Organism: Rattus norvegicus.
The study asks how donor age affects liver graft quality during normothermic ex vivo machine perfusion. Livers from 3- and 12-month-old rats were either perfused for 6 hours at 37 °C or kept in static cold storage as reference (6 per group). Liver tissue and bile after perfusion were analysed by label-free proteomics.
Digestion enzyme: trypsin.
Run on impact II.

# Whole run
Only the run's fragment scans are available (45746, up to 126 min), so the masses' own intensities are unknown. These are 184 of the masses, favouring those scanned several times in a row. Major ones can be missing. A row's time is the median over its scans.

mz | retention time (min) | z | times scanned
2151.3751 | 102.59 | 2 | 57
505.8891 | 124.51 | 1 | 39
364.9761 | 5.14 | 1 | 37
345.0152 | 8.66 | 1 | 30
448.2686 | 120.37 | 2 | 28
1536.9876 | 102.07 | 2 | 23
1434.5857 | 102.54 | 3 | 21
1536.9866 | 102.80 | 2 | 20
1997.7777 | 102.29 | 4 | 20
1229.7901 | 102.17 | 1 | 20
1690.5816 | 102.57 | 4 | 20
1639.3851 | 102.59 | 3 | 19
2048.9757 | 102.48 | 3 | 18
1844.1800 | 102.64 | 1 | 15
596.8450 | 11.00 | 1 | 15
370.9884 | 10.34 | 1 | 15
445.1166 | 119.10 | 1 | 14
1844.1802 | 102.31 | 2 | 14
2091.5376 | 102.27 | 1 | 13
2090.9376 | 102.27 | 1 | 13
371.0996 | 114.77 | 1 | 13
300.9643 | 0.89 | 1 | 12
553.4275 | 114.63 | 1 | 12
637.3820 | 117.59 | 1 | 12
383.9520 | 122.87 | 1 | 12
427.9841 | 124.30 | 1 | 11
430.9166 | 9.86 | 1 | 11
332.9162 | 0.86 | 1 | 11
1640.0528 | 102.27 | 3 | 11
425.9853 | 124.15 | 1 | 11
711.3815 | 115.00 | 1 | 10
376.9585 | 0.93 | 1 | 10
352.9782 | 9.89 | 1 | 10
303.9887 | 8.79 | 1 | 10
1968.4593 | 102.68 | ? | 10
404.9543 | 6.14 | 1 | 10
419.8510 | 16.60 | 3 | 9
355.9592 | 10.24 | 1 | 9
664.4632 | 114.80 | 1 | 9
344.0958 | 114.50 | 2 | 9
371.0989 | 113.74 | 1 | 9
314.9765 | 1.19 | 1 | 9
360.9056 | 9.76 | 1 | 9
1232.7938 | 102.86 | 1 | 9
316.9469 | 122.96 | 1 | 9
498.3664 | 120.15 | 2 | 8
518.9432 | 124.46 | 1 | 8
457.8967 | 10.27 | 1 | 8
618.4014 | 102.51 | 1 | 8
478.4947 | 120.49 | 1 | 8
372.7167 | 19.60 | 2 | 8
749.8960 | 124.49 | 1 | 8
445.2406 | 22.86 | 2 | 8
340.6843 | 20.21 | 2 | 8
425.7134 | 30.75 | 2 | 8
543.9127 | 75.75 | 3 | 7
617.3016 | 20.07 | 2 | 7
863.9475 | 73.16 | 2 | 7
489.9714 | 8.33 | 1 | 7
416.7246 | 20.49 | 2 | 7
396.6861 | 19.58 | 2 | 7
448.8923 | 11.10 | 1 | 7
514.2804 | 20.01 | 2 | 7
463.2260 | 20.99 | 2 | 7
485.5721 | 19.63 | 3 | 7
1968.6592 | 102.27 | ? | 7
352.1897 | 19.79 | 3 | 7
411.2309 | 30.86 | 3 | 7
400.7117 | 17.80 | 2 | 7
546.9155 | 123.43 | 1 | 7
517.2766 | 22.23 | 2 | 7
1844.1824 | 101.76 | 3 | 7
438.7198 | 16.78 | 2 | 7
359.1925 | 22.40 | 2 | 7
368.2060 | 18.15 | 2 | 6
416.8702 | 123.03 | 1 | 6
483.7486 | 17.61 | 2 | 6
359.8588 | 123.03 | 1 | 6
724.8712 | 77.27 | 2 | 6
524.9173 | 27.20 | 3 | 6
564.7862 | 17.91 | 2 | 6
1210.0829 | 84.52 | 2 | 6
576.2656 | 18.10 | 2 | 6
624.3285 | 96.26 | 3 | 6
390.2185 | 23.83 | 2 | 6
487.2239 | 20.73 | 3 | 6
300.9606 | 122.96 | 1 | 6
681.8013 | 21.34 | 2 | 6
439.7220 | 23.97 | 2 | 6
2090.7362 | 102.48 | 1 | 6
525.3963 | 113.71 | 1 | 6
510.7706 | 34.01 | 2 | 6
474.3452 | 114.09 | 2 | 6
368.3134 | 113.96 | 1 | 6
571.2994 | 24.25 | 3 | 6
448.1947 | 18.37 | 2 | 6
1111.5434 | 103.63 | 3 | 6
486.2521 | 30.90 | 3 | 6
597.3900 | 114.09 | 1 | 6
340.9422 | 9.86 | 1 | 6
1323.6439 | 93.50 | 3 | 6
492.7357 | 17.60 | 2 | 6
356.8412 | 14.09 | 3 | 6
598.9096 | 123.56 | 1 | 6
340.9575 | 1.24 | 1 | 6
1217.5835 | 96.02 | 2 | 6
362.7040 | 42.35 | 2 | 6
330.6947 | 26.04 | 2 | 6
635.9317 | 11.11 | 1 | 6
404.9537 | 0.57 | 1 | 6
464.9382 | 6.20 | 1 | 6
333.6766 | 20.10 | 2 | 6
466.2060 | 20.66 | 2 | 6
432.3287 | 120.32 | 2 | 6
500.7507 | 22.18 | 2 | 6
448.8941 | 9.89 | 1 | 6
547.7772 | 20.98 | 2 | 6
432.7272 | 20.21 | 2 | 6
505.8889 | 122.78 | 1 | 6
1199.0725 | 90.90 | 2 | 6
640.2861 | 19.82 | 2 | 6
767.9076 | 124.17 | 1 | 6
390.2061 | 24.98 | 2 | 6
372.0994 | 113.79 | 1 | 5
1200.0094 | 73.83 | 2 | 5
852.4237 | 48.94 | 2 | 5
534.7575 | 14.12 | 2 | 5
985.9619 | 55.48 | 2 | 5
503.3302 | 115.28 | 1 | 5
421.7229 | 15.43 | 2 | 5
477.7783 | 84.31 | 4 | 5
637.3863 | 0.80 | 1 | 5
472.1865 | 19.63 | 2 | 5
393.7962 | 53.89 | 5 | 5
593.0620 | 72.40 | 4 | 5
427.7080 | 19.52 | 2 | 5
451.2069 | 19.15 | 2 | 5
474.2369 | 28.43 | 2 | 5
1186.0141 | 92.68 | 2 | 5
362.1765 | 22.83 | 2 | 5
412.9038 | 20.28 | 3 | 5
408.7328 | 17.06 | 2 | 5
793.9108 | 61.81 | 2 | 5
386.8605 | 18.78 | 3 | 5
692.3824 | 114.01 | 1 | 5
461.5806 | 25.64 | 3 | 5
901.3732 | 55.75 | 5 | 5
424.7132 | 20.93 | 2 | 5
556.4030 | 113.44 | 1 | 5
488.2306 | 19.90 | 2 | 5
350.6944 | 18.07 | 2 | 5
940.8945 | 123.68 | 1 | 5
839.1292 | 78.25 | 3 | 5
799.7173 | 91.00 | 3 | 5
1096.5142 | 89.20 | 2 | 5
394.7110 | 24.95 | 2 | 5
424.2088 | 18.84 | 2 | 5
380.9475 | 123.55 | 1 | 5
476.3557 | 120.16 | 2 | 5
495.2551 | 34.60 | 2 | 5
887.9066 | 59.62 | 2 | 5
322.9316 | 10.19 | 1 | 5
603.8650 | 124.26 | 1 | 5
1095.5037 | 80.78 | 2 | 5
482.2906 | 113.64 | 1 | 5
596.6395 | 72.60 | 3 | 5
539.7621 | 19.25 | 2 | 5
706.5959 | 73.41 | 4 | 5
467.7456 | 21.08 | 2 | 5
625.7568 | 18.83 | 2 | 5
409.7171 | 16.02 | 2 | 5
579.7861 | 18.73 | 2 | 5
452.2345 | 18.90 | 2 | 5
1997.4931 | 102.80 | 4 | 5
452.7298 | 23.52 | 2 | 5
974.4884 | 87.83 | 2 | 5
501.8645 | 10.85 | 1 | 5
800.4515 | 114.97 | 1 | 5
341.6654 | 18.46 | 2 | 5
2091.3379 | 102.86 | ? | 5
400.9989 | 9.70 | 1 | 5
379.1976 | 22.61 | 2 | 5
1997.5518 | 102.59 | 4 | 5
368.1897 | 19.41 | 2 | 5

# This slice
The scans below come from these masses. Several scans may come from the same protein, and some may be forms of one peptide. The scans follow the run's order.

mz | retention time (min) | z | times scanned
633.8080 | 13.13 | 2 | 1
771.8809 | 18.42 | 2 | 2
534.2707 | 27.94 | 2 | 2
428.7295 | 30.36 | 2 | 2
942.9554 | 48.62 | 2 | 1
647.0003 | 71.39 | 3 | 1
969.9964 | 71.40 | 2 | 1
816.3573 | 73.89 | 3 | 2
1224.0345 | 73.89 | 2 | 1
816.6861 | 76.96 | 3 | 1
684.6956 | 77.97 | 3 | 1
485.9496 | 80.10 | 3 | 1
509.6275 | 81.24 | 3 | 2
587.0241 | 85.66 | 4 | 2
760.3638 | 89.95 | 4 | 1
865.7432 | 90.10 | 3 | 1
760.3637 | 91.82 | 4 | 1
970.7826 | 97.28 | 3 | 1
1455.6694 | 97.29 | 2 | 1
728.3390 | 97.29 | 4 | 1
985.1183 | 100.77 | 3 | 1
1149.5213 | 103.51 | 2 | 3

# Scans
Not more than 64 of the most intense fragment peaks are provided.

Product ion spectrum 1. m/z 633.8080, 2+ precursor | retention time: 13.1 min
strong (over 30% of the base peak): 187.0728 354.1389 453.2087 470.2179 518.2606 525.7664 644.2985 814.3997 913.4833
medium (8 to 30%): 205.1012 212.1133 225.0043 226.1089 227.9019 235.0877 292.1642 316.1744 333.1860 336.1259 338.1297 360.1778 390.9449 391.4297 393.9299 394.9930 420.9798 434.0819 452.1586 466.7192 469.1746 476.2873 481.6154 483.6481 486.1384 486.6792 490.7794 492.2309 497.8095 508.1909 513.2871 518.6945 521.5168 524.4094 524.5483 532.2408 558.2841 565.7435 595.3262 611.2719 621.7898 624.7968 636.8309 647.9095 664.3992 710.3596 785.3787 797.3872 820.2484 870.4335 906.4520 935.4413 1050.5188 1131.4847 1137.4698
Shortlist:
- ESHVGISSHEGK (confidence 0.99)
Protein: 1,4-alpha-glucan-branching enzyme (Gbe1, A6K4X8)
Annotation:
y6 644.2985
y8 814.3997
y9 913.4833
y10 1050.5188
y10^2+ 525.7664
b3 354.1389
b4 453.2087
b8 797.3872
b10^2+ 532.2408
b3-H2O 336.1259
parent-H2O^2+ 624.7968

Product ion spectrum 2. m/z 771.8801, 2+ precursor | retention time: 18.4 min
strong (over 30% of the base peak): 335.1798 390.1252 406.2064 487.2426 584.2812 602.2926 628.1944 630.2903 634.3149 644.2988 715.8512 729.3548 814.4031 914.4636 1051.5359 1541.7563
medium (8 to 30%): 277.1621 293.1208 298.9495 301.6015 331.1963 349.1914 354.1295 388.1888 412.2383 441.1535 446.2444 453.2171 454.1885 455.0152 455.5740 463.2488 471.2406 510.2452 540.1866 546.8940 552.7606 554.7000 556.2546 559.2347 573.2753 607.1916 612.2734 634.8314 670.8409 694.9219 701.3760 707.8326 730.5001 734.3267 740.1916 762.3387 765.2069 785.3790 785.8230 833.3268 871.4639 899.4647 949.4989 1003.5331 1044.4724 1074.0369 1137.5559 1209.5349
Relative to scan 1, this peptide measures about 276.14 Da heavier. The peaks in common include that scan's y6 and y8. Shifted by that mass: scan 1's b3 to 630.2903 (b5 here), b4 to 729.3548 (b6 here).
Shortlist:
- IYESHVGISSHEGK (confidence 0.90)
Protein: 1,4-alpha-glucan-branching enzyme (Gbe1, A6K4X8)
Annotation:
y6 644.2988
y8 814.4031
y11 1137.5559
b5 630.2903
b6 729.3548
b8 899.4647
y4-NH3 453.2171
b3-H2O 388.1888
b5-H2O 612.2734
a5 602.2926
a8 871.4639

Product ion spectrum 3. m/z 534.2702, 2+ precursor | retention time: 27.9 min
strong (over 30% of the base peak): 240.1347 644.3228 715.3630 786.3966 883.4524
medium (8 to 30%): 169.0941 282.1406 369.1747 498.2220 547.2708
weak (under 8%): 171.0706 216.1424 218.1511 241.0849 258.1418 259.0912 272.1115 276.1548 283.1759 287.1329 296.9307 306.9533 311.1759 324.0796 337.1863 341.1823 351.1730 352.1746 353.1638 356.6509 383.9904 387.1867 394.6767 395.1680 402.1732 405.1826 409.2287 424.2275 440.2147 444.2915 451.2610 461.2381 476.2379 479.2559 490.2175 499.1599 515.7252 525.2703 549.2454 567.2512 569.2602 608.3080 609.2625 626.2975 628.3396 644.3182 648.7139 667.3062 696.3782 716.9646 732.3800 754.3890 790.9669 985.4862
Shortlist:
- (ac)-AAPAAPAAEEK (confidence 0.99)
Protein: 1,4-alpha-glucan-branching enzyme (Gbe1, A6K4X8)
Annotation:
y2 276.1548
y4 476.2379
y5 547.2708
y6 644.3228
y7 715.3630
y8 786.3966
y9 883.4524
b3 282.1406
y2-H2O 258.1418
y3-H2O 387.1867
parent-H2O^2+ 525.2703
int APA 240.1347
int EE 259.0912
int PAAP 337.1863
int PAAE 369.1747
int PAAEE 498.2220

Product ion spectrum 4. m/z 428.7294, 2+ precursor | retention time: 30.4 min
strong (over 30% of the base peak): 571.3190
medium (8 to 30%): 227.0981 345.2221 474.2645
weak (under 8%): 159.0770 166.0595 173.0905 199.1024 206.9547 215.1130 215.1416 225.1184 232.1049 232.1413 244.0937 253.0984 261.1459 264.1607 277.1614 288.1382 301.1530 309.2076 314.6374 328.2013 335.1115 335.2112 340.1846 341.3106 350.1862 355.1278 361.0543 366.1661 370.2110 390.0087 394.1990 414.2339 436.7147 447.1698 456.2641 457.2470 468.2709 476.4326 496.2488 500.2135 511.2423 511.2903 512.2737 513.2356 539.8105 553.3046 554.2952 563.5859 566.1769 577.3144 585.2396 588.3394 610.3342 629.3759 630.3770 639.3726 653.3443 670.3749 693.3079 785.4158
Shortlist:
- ADVPELGR (confidence 0.99)
Protein: 1,4-alpha-glucan-branching enzyme (Gbe1, A6K4X8)
Annotation:
y2 232.1413
y3 345.2221
y4 474.2645
y5 571.3190
y6 670.3749
y7 785.4158
y2-NH3 215.1130
y3-NH3 328.2013
y4-H2O 456.2641
y4-NH3 457.2470
y5-H2O 553.3046
y5-NH3 554.2952
y5-H2O^2+ 277.1614
a2 159.0770
int PEL 340.1846

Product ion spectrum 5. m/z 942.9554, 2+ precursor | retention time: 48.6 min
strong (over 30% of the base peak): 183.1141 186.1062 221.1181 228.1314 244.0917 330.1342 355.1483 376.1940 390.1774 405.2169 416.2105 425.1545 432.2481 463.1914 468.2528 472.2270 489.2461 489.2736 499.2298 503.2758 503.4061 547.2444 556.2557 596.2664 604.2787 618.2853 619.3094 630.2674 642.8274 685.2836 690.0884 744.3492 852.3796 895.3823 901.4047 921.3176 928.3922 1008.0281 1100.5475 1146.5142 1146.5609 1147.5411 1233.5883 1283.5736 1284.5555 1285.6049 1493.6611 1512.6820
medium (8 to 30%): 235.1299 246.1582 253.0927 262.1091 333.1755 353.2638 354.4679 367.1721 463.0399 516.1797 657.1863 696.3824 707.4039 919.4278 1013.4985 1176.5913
Shortlist:
- FNQVLHDIGENEGGIDK (confidence 0.90)
Protein: 1,4-alpha-glucan-branching enzyme (Gbe1, A6K4X8)
Annotation:
y4 432.2481
y5 489.2736
y11 1146.5142
y12 1283.5736
b3 390.1774
b4 489.2461
y9-NH3 901.4047
y10-H2O 1013.4985
b4-NH3 472.2270
b14-NH3 1493.6611

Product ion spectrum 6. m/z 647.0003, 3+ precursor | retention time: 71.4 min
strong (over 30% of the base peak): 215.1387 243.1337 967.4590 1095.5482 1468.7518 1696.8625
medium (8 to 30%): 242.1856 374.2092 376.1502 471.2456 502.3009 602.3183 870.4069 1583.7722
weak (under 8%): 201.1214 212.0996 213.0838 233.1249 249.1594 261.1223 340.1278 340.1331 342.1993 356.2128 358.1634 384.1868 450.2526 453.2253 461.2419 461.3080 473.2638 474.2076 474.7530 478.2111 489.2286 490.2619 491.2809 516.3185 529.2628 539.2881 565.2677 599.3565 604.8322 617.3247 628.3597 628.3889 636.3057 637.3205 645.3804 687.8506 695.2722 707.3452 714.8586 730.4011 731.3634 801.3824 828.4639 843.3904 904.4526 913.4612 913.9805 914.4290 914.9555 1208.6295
Shortlist:
- LEIDPYLKPYAADFQR (confidence 0.99)
Protein: 1,4-alpha-glucan-branching enzyme (Gbe1, A6K4X8)
Annotation:
y3 450.2526
y4 565.2677
y5 636.3057
y6 707.3452
y7 870.4069
y8 967.4590
y9 1095.5482
y10 1208.6295
y10^2+ 604.8322
y12 1468.7518
y13 1583.7722
y14 1696.8625
y15^2+ 913.4612
b2 243.1337
b3 356.2128
b4 471.2456
b6 731.3634
y9-H2O^2+ 539.2881
y15-H2O^2+ 904.4526
a2 215.1387
int LK 242.1856
int PY 261.1223
int DPY 376.1502
int IDPY 489.2286
int PYLK 502.3009
int PYLKP 599.3565

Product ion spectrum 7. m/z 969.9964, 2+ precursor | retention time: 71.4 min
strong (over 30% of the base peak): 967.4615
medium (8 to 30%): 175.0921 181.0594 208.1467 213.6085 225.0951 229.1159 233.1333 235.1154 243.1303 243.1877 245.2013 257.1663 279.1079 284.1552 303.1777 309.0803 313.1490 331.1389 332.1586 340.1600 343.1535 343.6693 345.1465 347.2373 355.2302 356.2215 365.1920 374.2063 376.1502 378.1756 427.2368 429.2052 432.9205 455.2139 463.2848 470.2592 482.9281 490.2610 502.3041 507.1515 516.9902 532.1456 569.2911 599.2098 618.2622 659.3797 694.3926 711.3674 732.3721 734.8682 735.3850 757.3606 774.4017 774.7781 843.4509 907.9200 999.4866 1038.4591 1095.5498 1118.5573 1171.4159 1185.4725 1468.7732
The same neutral mass as scan 6, at another charge and at about the same time. Shared peaks include that scan's b2, b3, y8, y9 and y12.
Shortlist:
- LEIDPYLKPYAADFQR (confidence 0.65)
- none of these (confidence 0.35)
Protein: 1,4-alpha-glucan-branching enzyme (Gbe1, A6K4X8), if the peptide is right
Annotation:
y2 303.1777
y8 967.4615
y9 1095.5498
y12 1468.7732
y12^2+ 734.8682
b2 243.1303
b3 356.2215
int PYA 332.1586
int PYL 374.2063
int DPY 376.1502
int EIDP 455.2139
int PYLK 502.3041

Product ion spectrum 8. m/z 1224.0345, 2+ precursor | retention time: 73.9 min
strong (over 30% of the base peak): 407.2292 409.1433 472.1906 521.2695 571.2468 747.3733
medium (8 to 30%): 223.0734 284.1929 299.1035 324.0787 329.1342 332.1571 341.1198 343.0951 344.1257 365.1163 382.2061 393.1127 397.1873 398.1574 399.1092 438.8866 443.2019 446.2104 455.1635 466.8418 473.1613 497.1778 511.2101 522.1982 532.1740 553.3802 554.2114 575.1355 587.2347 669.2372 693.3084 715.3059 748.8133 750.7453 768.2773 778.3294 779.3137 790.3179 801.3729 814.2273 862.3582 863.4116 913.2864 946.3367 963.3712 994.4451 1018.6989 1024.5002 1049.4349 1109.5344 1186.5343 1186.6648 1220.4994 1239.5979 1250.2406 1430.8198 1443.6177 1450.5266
Shortlist:
- ENNNVNYDWIHWDPENPYK (confidence 0.90)
Protein: 1,4-alpha-glucan-branching enzyme (Gbe1, A6K4X8)
Annotation:
y3 407.2292
y4 521.2695
y6 747.3733
b5 571.2468
b8 963.3712
b5-NH3 554.2114
b8-NH3 946.3367

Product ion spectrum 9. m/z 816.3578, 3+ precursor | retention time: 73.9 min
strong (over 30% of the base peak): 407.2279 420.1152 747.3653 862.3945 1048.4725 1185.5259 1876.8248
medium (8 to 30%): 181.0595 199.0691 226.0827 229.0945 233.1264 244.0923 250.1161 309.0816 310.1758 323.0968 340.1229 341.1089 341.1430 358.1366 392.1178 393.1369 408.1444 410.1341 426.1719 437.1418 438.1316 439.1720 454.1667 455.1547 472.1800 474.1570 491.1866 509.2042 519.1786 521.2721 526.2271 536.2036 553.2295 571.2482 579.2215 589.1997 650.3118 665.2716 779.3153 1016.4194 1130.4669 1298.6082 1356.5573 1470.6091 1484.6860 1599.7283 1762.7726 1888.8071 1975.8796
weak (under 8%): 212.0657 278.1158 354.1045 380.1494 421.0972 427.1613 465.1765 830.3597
Same neutral mass as scan 8, in a different charge state and at about the same time. Shared peaks include scan 8's b5, y3, y4 and y6.
Shortlist:
- ENNNVNYDWIHWDPENPYK (confidence 0.99)
Protein: 1,4-alpha-glucan-branching enzyme (Gbe1, A6K4X8)
Annotation:
y2 310.1758
y3 407.2279
y4 521.2721
y5 650.3118
y6 747.3653
y7 862.3945
y8 1048.4725
y9 1185.5259
y10 1298.6082
y11 1484.6860
y12 1599.7283
y13 1762.7726
y14 1876.8248
y15 1975.8796
b2 244.0923
b3 358.1366
b4 472.1800
b5 571.2482
b2-H2O 226.0827
b3-H2O 340.1229
b3-NH3 341.1089
b4-H2O 454.1667
b4-NH3 455.1547
b5-H2O 553.2295
int NN 229.0945
int PEN 341.1430
int NYD 393.1369
int HWD 439.1720
int YDW 465.1765
int NYDW 579.2215

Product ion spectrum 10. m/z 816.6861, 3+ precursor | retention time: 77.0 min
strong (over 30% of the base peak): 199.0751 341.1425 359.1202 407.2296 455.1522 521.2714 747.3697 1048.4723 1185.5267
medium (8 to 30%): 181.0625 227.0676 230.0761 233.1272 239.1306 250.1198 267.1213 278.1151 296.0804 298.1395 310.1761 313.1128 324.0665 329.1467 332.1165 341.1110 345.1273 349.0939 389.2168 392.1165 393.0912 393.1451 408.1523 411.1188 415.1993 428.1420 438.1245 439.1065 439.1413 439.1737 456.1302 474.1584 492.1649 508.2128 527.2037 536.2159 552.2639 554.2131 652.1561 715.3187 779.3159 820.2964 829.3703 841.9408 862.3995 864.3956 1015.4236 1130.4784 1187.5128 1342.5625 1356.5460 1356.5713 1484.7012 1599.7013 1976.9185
Relative to scan 8, the neutral mass is about 0.98 Da heavier. Shared peaks include scan 8's y3, y4 and y6.
Shortlist:
- EN(deam)NNVNYDWIHWDPENPYK (confidence 0.60)
- ENN(deam)NVNYDWIHWDPENPYK (confidence 0.35)
Too few site-determining ions to place the modification firmly.
Protein: 1,4-alpha-glucan-branching enzyme (Gbe1, A6K4X8)
Annotation (first sequence):
y2 310.1761
y3 407.2296
y4 521.2714
y6 747.3697
y7 862.3995
y8 1048.4723
y9 1185.5267
y11 1484.7012
y12 1599.7013
b3 359.1202
y3-H2O 389.2168
b2-H2O 227.0676
b3-H2O 341.1110
b4-H2O 455.1522
b4-NH3 456.1302
b5-H2O 554.2131
int N(deam)N 230.0761
int NY-CO 250.1198
int NY 278.1151
int DWI 415.1993
int HWD 439.1737

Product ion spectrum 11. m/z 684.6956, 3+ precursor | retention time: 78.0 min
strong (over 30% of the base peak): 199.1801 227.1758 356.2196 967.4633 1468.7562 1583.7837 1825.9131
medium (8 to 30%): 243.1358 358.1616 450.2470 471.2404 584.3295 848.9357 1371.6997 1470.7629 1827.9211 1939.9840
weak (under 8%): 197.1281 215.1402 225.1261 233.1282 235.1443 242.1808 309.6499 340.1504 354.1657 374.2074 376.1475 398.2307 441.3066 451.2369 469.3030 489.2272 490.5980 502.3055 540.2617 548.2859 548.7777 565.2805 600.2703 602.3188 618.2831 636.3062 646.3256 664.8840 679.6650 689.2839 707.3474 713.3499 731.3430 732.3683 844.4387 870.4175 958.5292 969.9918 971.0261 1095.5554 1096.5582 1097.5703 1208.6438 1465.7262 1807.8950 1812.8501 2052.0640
Relative to scan 6, this peptide measures about 113.09 Da heavier. Recurring here: scan 6's y5, y6, y7, y8, y9, y10, y12 and y13. Moved by the same mass, divided by the ion's charge: scan 6's b2 to 356.2196 (b3 here), b3 to 469.3030 (b4 here), b4 to 584.3295 (b5 here), b6 to 844.4387 (b7 here), y15^2+ to 969.9918 (y16^2+ here).
Shortlist:
- LLEIDPYLKPYAADFQR (confidence 0.99)
Protein: 1,4-alpha-glucan-branching enzyme (Gbe1, A6K4X8)
Annotation:
y3 450.2470
y4 565.2805
y5 636.3062
y6 707.3474
y7 870.4175
y8 967.4633
y9 1095.5554
y9^2+ 548.2859
y10 1208.6438
y11 1371.6997
y12 1468.7562
y13 1583.7837
y14^2+ 848.9357
y15 1825.9131
y16^2+ 969.9918
b2 227.1758
b3 356.2196
b4 469.3030
b5 584.3295
b7 844.4387
y5-H2O^2+ 309.6499
y15-H2O 1807.8950
a2 199.1801
a4 441.3066
int LE-CO 215.1402
int LE 243.1358
int EID-H2O 340.1504
int EID 358.1616
int PYL 374.2074
int DPY 376.1475
int PYLK 502.3055
y9 isotope 1096.5582
y9 2nd isotope 1097.5703

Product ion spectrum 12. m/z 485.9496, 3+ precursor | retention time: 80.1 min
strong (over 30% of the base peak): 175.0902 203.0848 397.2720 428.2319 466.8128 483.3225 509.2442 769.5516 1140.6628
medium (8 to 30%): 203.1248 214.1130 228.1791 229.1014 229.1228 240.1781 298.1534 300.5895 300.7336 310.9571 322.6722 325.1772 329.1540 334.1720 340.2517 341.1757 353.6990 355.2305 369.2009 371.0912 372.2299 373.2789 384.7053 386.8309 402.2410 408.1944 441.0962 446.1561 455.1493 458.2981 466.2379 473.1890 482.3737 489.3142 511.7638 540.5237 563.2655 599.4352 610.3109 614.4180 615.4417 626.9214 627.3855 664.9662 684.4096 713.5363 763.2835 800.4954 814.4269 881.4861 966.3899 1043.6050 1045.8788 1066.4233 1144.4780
Shortlist:
- MAIPDKWIQLLK (confidence 0.99)
Protein: 1,4-alpha-glucan-branching enzyme (Gbe1, A6K4X8)
Annotation:
y3 373.2789
y5 614.4180
y6 800.4954
y8 1043.6050
y9 1140.6628
y10^2+ 627.3855
b2 203.0848
y4-H2O 483.3225
b3-H2O 298.1534
a2 175.0902

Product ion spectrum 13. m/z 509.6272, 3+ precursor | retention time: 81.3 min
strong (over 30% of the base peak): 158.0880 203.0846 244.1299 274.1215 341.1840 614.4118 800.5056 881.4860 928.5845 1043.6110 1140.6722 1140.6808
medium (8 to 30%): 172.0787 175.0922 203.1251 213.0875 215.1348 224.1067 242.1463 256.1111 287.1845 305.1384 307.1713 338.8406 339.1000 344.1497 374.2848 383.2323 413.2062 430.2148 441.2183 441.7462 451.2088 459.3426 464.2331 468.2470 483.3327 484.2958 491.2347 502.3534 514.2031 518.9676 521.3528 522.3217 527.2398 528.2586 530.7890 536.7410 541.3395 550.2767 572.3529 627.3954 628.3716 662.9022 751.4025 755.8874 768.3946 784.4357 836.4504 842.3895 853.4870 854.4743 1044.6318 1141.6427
Relative to scan 12, the neutral mass is about 71.03 Da heavier. Recurring here: that scan's y5, y6, y8, y9 and y10^2+. Moved by the same mass: that scan's b2 to 274.1215 (b3 here).
Shortlist:
- AMAIPDKWIQLLK (confidence 0.99)
Protein: 1,4-alpha-glucan-branching enzyme (Gbe1, A6K4X8)
Annotation:
y5 614.4118
y6 800.5056
y7 928.5845
y8 1043.6110
y8^2+ 522.3217
y9 1140.6808
y10^2+ 627.3954
y11^2+ 662.9022
b2 203.0846
b3 274.1215
b3-H2O 256.1111
a2 175.0922
int PDK 341.1840

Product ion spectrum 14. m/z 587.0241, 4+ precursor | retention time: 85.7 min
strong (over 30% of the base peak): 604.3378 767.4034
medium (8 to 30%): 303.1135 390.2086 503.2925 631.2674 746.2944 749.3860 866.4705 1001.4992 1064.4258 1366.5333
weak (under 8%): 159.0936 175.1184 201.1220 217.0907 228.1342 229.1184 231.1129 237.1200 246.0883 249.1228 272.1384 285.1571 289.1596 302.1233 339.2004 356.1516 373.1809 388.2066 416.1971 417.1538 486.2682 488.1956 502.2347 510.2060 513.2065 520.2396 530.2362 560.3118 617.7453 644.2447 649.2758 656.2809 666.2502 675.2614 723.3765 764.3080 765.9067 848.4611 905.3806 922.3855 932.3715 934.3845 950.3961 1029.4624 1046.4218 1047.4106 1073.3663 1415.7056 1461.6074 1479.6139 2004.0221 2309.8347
Shortlist:
- EFKDEDWNMGNIVYTLTNR (confidence 0.99)
Protein: 1,4-alpha-glucan-branching enzyme (Gbe1, A6K4X8)
Annotation:
y1 175.1184
y2 289.1596
y3 390.2086
y4 503.2925
y5 604.3378
y6 767.4034
y7 866.4705
b4 520.2396
b5 649.2758
b6 764.3080
b8 1064.4258
b11 1366.5333
b12 1479.6139
y3-NH3 373.1809
y4-NH3 486.2682
y6-H2O 749.3860
y7-H2O 848.4611
b5-H2O 631.2674
b6-H2O 746.2944
b7-H2O 932.3715
b8-H2O 1046.4218
b8-NH3 1047.4106
b10-H2O^2+ 617.7453
b11-NH3^2+ 675.2614
b12-H2O 1461.6074
a2 249.1228
int NI 228.1342
int NM 246.0883
int GNI 285.1571
int NMG 303.1135
int MGNI 416.1971
int NMGN 417.1538
int KDED 488.1956
imm W 159.0936

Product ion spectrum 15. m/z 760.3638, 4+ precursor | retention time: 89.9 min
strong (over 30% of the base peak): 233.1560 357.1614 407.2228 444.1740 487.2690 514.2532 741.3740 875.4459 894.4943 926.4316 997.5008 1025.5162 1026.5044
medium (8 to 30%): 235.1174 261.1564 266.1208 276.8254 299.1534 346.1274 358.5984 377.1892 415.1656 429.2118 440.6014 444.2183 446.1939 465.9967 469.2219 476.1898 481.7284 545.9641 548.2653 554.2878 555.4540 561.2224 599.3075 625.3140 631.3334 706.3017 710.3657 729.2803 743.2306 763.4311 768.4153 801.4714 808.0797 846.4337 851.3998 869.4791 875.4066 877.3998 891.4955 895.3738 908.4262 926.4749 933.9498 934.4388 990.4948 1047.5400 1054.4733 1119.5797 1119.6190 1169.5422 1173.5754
Shortlist:
- KEWAPGAEGVFLTGEFSGWNPFSHPYK (confidence 0.85)
- none of these (confidence 0.15)
Protein: 1,4-alpha-glucan-branching enzyme (Gbe1, A6K4X8)
Annotation:
y3 407.2228
y7 875.4459
y15^2+ 877.3998
y16^2+ 933.9498
b3 444.2183
b9 926.4316
b10 1025.5162
y7-H2O^2+ 429.2118
b8-H2O 851.3998
b9-H2O 908.4262
a10 997.5008
int PFSH 469.2219

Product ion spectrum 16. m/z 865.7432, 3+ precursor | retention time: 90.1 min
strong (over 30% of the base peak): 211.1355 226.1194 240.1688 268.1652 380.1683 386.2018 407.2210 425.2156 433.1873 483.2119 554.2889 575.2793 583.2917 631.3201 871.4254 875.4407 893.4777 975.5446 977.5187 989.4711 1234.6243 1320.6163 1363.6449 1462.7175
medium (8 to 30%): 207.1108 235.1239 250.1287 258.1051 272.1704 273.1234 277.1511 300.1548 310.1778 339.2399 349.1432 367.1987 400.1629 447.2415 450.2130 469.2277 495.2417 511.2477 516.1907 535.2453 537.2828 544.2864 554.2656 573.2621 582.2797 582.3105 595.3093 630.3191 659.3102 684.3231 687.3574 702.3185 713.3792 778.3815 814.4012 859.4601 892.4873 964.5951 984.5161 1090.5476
Compared with scan 15, the neutral mass is about 443.22 Da lighter. Recurring here: that scan's y3 and y7. Shifted by that mass: that scan's b9 to 483.2119 (b6 here).
Shortlist:
- APGAEGVFLTGEFSGWNPFSHPYK (confidence 0.90)
Protein: 1,4-alpha-glucan-branching enzyme (Gbe1, A6K4X8)
Annotation:
y2 310.1778
y3 407.2210
y4 544.2864
y5 631.3201
y6 778.3815
y7 875.4407
y8 989.4711
y8^2+ 495.2417
b3 226.1194
b6 483.2119
b7 582.2797
b14 1363.6449
a7 554.2889
int GAE 258.1051
int PGAEGV 511.2477

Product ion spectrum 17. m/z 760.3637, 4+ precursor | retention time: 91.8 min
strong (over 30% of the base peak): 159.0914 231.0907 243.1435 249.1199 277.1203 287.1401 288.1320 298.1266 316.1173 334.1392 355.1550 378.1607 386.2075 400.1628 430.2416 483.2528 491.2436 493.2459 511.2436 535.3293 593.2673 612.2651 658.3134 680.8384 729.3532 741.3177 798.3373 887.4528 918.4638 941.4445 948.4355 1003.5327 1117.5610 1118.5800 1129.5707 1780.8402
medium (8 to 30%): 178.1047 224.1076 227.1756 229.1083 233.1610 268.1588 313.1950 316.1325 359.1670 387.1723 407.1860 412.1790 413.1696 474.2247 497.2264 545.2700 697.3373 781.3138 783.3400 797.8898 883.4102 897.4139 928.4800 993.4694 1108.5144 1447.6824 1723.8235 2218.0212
Shortlist:
- EWAPGAEGVFLTGEFSGWNPFSHPYKK (confidence 0.99)
Protein: 1,4-alpha-glucan-branching enzyme (Gbe1, A6K4X8)
Annotation:
y4 535.3293
y8 1003.5327
y9 1117.5610
y11^2+ 680.8384
y13^2+ 797.8898
y14 1723.8235
y15 1780.8402
y16^2+ 941.4445
b2 316.1325
b3 387.1723
b7 741.3177
b8 798.3373
b9 897.4139
a2 288.1320
a3 359.1670
int GEF 334.1392
int PGAEG 412.1790
imm W 159.0914

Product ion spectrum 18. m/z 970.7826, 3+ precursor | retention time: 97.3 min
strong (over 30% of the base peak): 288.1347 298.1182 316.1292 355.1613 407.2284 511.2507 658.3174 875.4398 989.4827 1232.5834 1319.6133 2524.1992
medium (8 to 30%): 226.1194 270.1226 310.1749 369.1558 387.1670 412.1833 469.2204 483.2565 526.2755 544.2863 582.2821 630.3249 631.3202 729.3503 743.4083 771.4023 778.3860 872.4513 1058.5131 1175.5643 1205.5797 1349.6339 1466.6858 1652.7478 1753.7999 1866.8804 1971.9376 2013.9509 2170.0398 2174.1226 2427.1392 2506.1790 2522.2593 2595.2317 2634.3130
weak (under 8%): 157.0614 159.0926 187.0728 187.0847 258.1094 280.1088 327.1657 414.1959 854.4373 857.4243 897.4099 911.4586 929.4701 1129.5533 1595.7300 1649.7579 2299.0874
Relative to scan 17, the neutral mass is about 128.10 Da lighter. Shared peaks include scan 17's b2, b3 and b9. Shifted by that mass: scan 17's y4 to 407.2284 (y3 here), y8 to 875.4398 (y7 here), y9 to 989.4827 (y8 here), y14 to 1595.7300 (y13 here), y15 to 1652.7478 (y14 here).
Shortlist:
- EWAPGAEGVFLTGEFSGWNPFSHPYK (confidence 0.99)
Protein: 1,4-alpha-glucan-branching enzyme (Gbe1, A6K4X8)
Annotation:
y2 310.1749
y3 407.2284
y4 544.2863
y5 631.3202
y6 778.3860
y7 875.4398
y8 989.4827
y9 1175.5643
y10 1232.5834
y11 1319.6133
y12 1466.6858
y13 1595.7300
y14 1652.7478
y15 1753.7999
y16 1866.8804
y17 2013.9509
y19 2170.0398
y20 2299.0874
y22 2427.1392
y23 2524.1992
y24 2595.2317
b2 316.1292
b3 387.1670
b9 897.4099
y4-H2O 526.2755
y7-H2O 857.4243
y23-H2O 2506.1790
b2-H2O 298.1182
b3-H2O 369.1558
a2 288.1347
int EG 187.0728
int APG 226.1194
int GAE 258.1094
int PGAE 355.1613
int PGAEG 412.1833
int PFSH 469.2204
int PGAEGV 511.2507
imm W 159.0926

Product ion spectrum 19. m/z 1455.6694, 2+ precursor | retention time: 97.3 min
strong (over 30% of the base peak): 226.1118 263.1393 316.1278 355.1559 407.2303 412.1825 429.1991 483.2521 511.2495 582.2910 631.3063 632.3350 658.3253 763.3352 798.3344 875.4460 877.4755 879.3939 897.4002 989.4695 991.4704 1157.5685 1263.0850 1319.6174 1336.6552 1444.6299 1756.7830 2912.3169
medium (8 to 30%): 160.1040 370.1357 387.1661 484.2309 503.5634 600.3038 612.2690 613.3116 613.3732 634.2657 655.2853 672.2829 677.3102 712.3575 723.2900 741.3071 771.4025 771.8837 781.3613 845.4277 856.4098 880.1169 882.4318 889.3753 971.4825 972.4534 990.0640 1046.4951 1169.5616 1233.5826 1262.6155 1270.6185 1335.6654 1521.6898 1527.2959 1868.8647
The same neutral mass as scan 18, at another charge and at about the same time. Shared peaks include scan 18's b2, b3, b9, y3, y7, y8 and y11.
Shortlist:
- EWAPGAEGVFLTGEFSGWNPFSHPYK (confidence 0.90)
Protein: 1,4-alpha-glucan-branching enzyme (Gbe1, A6K4X8)
Annotation:
y3 407.2303
y7 875.4460
y8 989.4695
y11 1319.6174
y23^2+ 1262.6155
b2 316.1278
b3 387.1661
b6 612.2690
b7 741.3071
b8 798.3344
b9 897.4002
b11 1157.5685
y5-H2O 613.3116
y8-H2O 971.4825
y8-NH3 972.4534
b9-H2O 879.3939
int PGAEG 412.1825
int PGAEGV 511.2495

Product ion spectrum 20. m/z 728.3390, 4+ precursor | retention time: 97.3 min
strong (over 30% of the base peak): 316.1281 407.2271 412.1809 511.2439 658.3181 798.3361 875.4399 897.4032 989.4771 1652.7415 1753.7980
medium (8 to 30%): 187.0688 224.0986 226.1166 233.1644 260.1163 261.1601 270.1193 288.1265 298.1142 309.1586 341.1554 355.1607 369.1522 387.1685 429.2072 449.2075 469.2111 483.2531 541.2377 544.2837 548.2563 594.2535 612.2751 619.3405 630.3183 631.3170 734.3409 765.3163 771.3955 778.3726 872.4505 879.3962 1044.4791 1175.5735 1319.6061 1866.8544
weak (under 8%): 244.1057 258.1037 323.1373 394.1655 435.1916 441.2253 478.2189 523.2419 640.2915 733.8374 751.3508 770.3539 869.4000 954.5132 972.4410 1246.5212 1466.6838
Same neutral mass as scan 18, in a different charge state and at about the same time. Shared peaks include that scan's y7, y8, y9, y11, y12, y14, y15 and y16.
Shortlist:
- EWAPGAEGVFLTGEFSGWNPFSHPYK (confidence 0.99)
Protein: 1,4-alpha-glucan-branching enzyme (Gbe1, A6K4X8)
Annotation:
y3 407.2271
y4 544.2837
y5 631.3170
y7 875.4399
y8 989.4771
y9 1175.5735
y11 1319.6061
y12 1466.6838
y12^2+ 733.8374
y14 1652.7415
y15 1753.7980
y16 1866.8544
b2 316.1281
b3 387.1685
b5 541.2377
b6 612.2751
b8 798.3361
b9 897.4032
b10 1044.4791
y8-NH3 972.4410
b2-H2O 298.1142
b3-H2O 369.1522
b9-H2O 879.3962
int EG 187.0688
int APG 226.1166
int FL-CO 233.1644
int GW 244.1057
int FL 261.1601
int PGAE 355.1607
int PGAEG 412.1809

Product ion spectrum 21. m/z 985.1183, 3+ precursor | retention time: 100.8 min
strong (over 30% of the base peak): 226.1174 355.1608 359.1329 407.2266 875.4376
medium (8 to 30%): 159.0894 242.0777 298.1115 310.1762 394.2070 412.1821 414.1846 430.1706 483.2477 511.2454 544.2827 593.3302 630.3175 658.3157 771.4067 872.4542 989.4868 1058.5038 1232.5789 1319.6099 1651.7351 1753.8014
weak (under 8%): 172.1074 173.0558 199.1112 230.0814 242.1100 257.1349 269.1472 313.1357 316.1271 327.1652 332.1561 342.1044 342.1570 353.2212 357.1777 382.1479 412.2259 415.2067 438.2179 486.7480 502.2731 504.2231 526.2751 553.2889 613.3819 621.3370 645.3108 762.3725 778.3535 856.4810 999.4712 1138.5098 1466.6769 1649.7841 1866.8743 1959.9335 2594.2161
Against scan 20, the neutral mass is about 43.01 Da heavier. Recurring here: scan 20's y3, y4, y7, y8, y11, y12, y15 and y16. Moved by the same mass: that scan's b2 to 359.1329, b3 to 430.1706.
Shortlist:
- (carb)-EWAPGAEGVFLTGEFSGWNPFSHPYK (confidence 0.90)
Protein: 1,4-alpha-glucan-branching enzyme (Gbe1, A6K4X8)
Annotation:
y2 310.1762
y3 407.2266
y4 544.2827
y7 875.4376
y7^2+ 438.2179
y8 989.4868
y10 1232.5789
y11 1319.6099
y12 1466.6769
y15 1753.8014
y16 1866.8743
b1 173.0558
b2 359.1329
b3 430.1706
y4-H2O 526.2751
int APG 226.1174
int PFS 332.1561
int PGAE 355.1608
int AEGV 357.1777
int PGAEG 412.1821
int PGAEGV 511.2454
imm W 159.0894

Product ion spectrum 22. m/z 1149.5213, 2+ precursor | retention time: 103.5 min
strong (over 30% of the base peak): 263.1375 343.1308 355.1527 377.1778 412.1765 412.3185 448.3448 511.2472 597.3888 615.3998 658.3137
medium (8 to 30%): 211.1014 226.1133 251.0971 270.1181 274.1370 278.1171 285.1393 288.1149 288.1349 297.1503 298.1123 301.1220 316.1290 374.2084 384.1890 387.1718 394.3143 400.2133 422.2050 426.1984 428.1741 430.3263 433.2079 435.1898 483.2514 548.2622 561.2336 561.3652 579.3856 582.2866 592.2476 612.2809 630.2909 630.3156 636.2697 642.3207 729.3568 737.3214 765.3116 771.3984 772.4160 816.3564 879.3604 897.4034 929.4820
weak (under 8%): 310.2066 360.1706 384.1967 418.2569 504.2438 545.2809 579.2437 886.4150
Relative to scan 19, the neutral mass is about 612.30 Da lighter. Shared peaks include that scan's b2, b3, b6 and b9. Shifted by that mass: that scan's y8 to 377.1778 (y3 here).
Shortlist:
- EWAPGAEGVFLTGEFSGWNPF (confidence 0.55)
- none of these (confidence 0.45)
Protein: 1,4-alpha-glucan-branching enzyme (Gbe1, A6K4X8), if the peptide is right
Annotation:
y2 263.1375
y3 377.1778
b2 316.1290
b3 387.1718
b6 612.2809
b9 897.4034
a2 288.1349

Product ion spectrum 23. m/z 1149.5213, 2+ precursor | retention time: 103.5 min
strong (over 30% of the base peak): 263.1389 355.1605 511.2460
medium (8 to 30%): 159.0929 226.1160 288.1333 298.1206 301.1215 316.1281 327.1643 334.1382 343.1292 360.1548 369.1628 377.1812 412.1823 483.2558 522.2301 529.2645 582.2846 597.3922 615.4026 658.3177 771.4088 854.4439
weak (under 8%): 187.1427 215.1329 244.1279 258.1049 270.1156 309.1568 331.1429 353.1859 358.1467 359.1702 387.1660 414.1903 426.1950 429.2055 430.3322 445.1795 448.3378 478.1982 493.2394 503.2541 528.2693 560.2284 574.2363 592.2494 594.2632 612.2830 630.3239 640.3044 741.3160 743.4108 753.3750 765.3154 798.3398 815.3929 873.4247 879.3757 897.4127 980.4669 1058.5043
Against scan 19, the neutral mass is about 612.30 Da lighter. Shared peaks include scan 19's b2, b3, b6, b7, b8 and b9. Moved by the same mass: scan 19's y8 to 377.1812 (y3 here).
Shortlist:
- EWAPGAEGVFLTGEFSGWNPF (confidence 0.90)
Protein: 1,4-alpha-glucan-branching enzyme (Gbe1, A6K4X8)
Annotation:
y2 263.1389
y3 377.1812
b2 316.1281
b3 387.1660
b6 612.2830
b7 741.3160
b8 798.3398
b9 897.4127
y3-NH3 360.1548
b2-H2O 298.1206
b6-H2O 594.2632
a2 288.1333
a3 359.1702
int APG 226.1160
int GEF 334.1382
int PGAE 355.1605
int PGAEG 412.1823
int SGWN 445.1795
imm W 159.0929

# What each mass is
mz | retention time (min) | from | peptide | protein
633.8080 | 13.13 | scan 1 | ESHVGISSHEGK | Gbe1
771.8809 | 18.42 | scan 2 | IYESHVGISSHEGK | Gbe1
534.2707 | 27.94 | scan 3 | (ac)-AAPAAPAAEEK | Gbe1
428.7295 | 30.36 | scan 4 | ADVPELGR | Gbe1
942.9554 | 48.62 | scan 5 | FNQVLHDIGENEGGIDK | Gbe1
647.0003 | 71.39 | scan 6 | LEIDPYLKPYAADFQR | Gbe1
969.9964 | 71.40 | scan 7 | LEIDPYLKPYAADFQR (uncertain) | Gbe1, if the peptide is right
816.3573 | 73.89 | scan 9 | ENNNVNYDWIHWDPENPYK | Gbe1
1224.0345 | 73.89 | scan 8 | ENNNVNYDWIHWDPENPYK | Gbe1
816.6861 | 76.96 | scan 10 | EN(deam)NNVNYDWIHWDPENPYK (site uncertain) | Gbe1
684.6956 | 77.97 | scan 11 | LLEIDPYLKPYAADFQR | Gbe1
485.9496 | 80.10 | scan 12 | MAIPDKWIQLLK | Gbe1
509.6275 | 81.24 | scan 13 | AMAIPDKWIQLLK | Gbe1
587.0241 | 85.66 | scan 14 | EFKDEDWNMGNIVYTLTNR | Gbe1
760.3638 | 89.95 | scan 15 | KEWAPGAEGVFLTGEFSGWNPFSHPYK | Gbe1
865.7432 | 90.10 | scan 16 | APGAEGVFLTGEFSGWNPFSHPYK | Gbe1
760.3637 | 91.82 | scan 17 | EWAPGAEGVFLTGEFSGWNPFSHPYKK | Gbe1
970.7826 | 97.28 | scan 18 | EWAPGAEGVFLTGEFSGWNPFSHPYK | Gbe1
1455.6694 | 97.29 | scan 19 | EWAPGAEGVFLTGEFSGWNPFSHPYK | Gbe1
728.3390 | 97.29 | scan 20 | EWAPGAEGVFLTGEFSGWNPFSHPYK | Gbe1
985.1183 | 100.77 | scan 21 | (carb)-EWAPGAEGVFLTGEFSGWNPFSHPYK | Gbe1
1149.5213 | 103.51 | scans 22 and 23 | EWAPGAEGVFLTGEFSGWNPF | Gbe1

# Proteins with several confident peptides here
- Scans 1, 2, 3, 4, 5, 6, 8, 9, 10, 11, 12, 13, 14, 15, 16, 17, 18, 19, 20, 21 and 23: 16 peptides of 1,4-alpha-glucan-branching enzyme (Gbe1, A6K4X8). These scans cover residues 2-12, 23-47, 52-68, 89-116, 167-185, 199-212 and 436-467 of its 702 residues. Scans 7 and 22 may belong here too.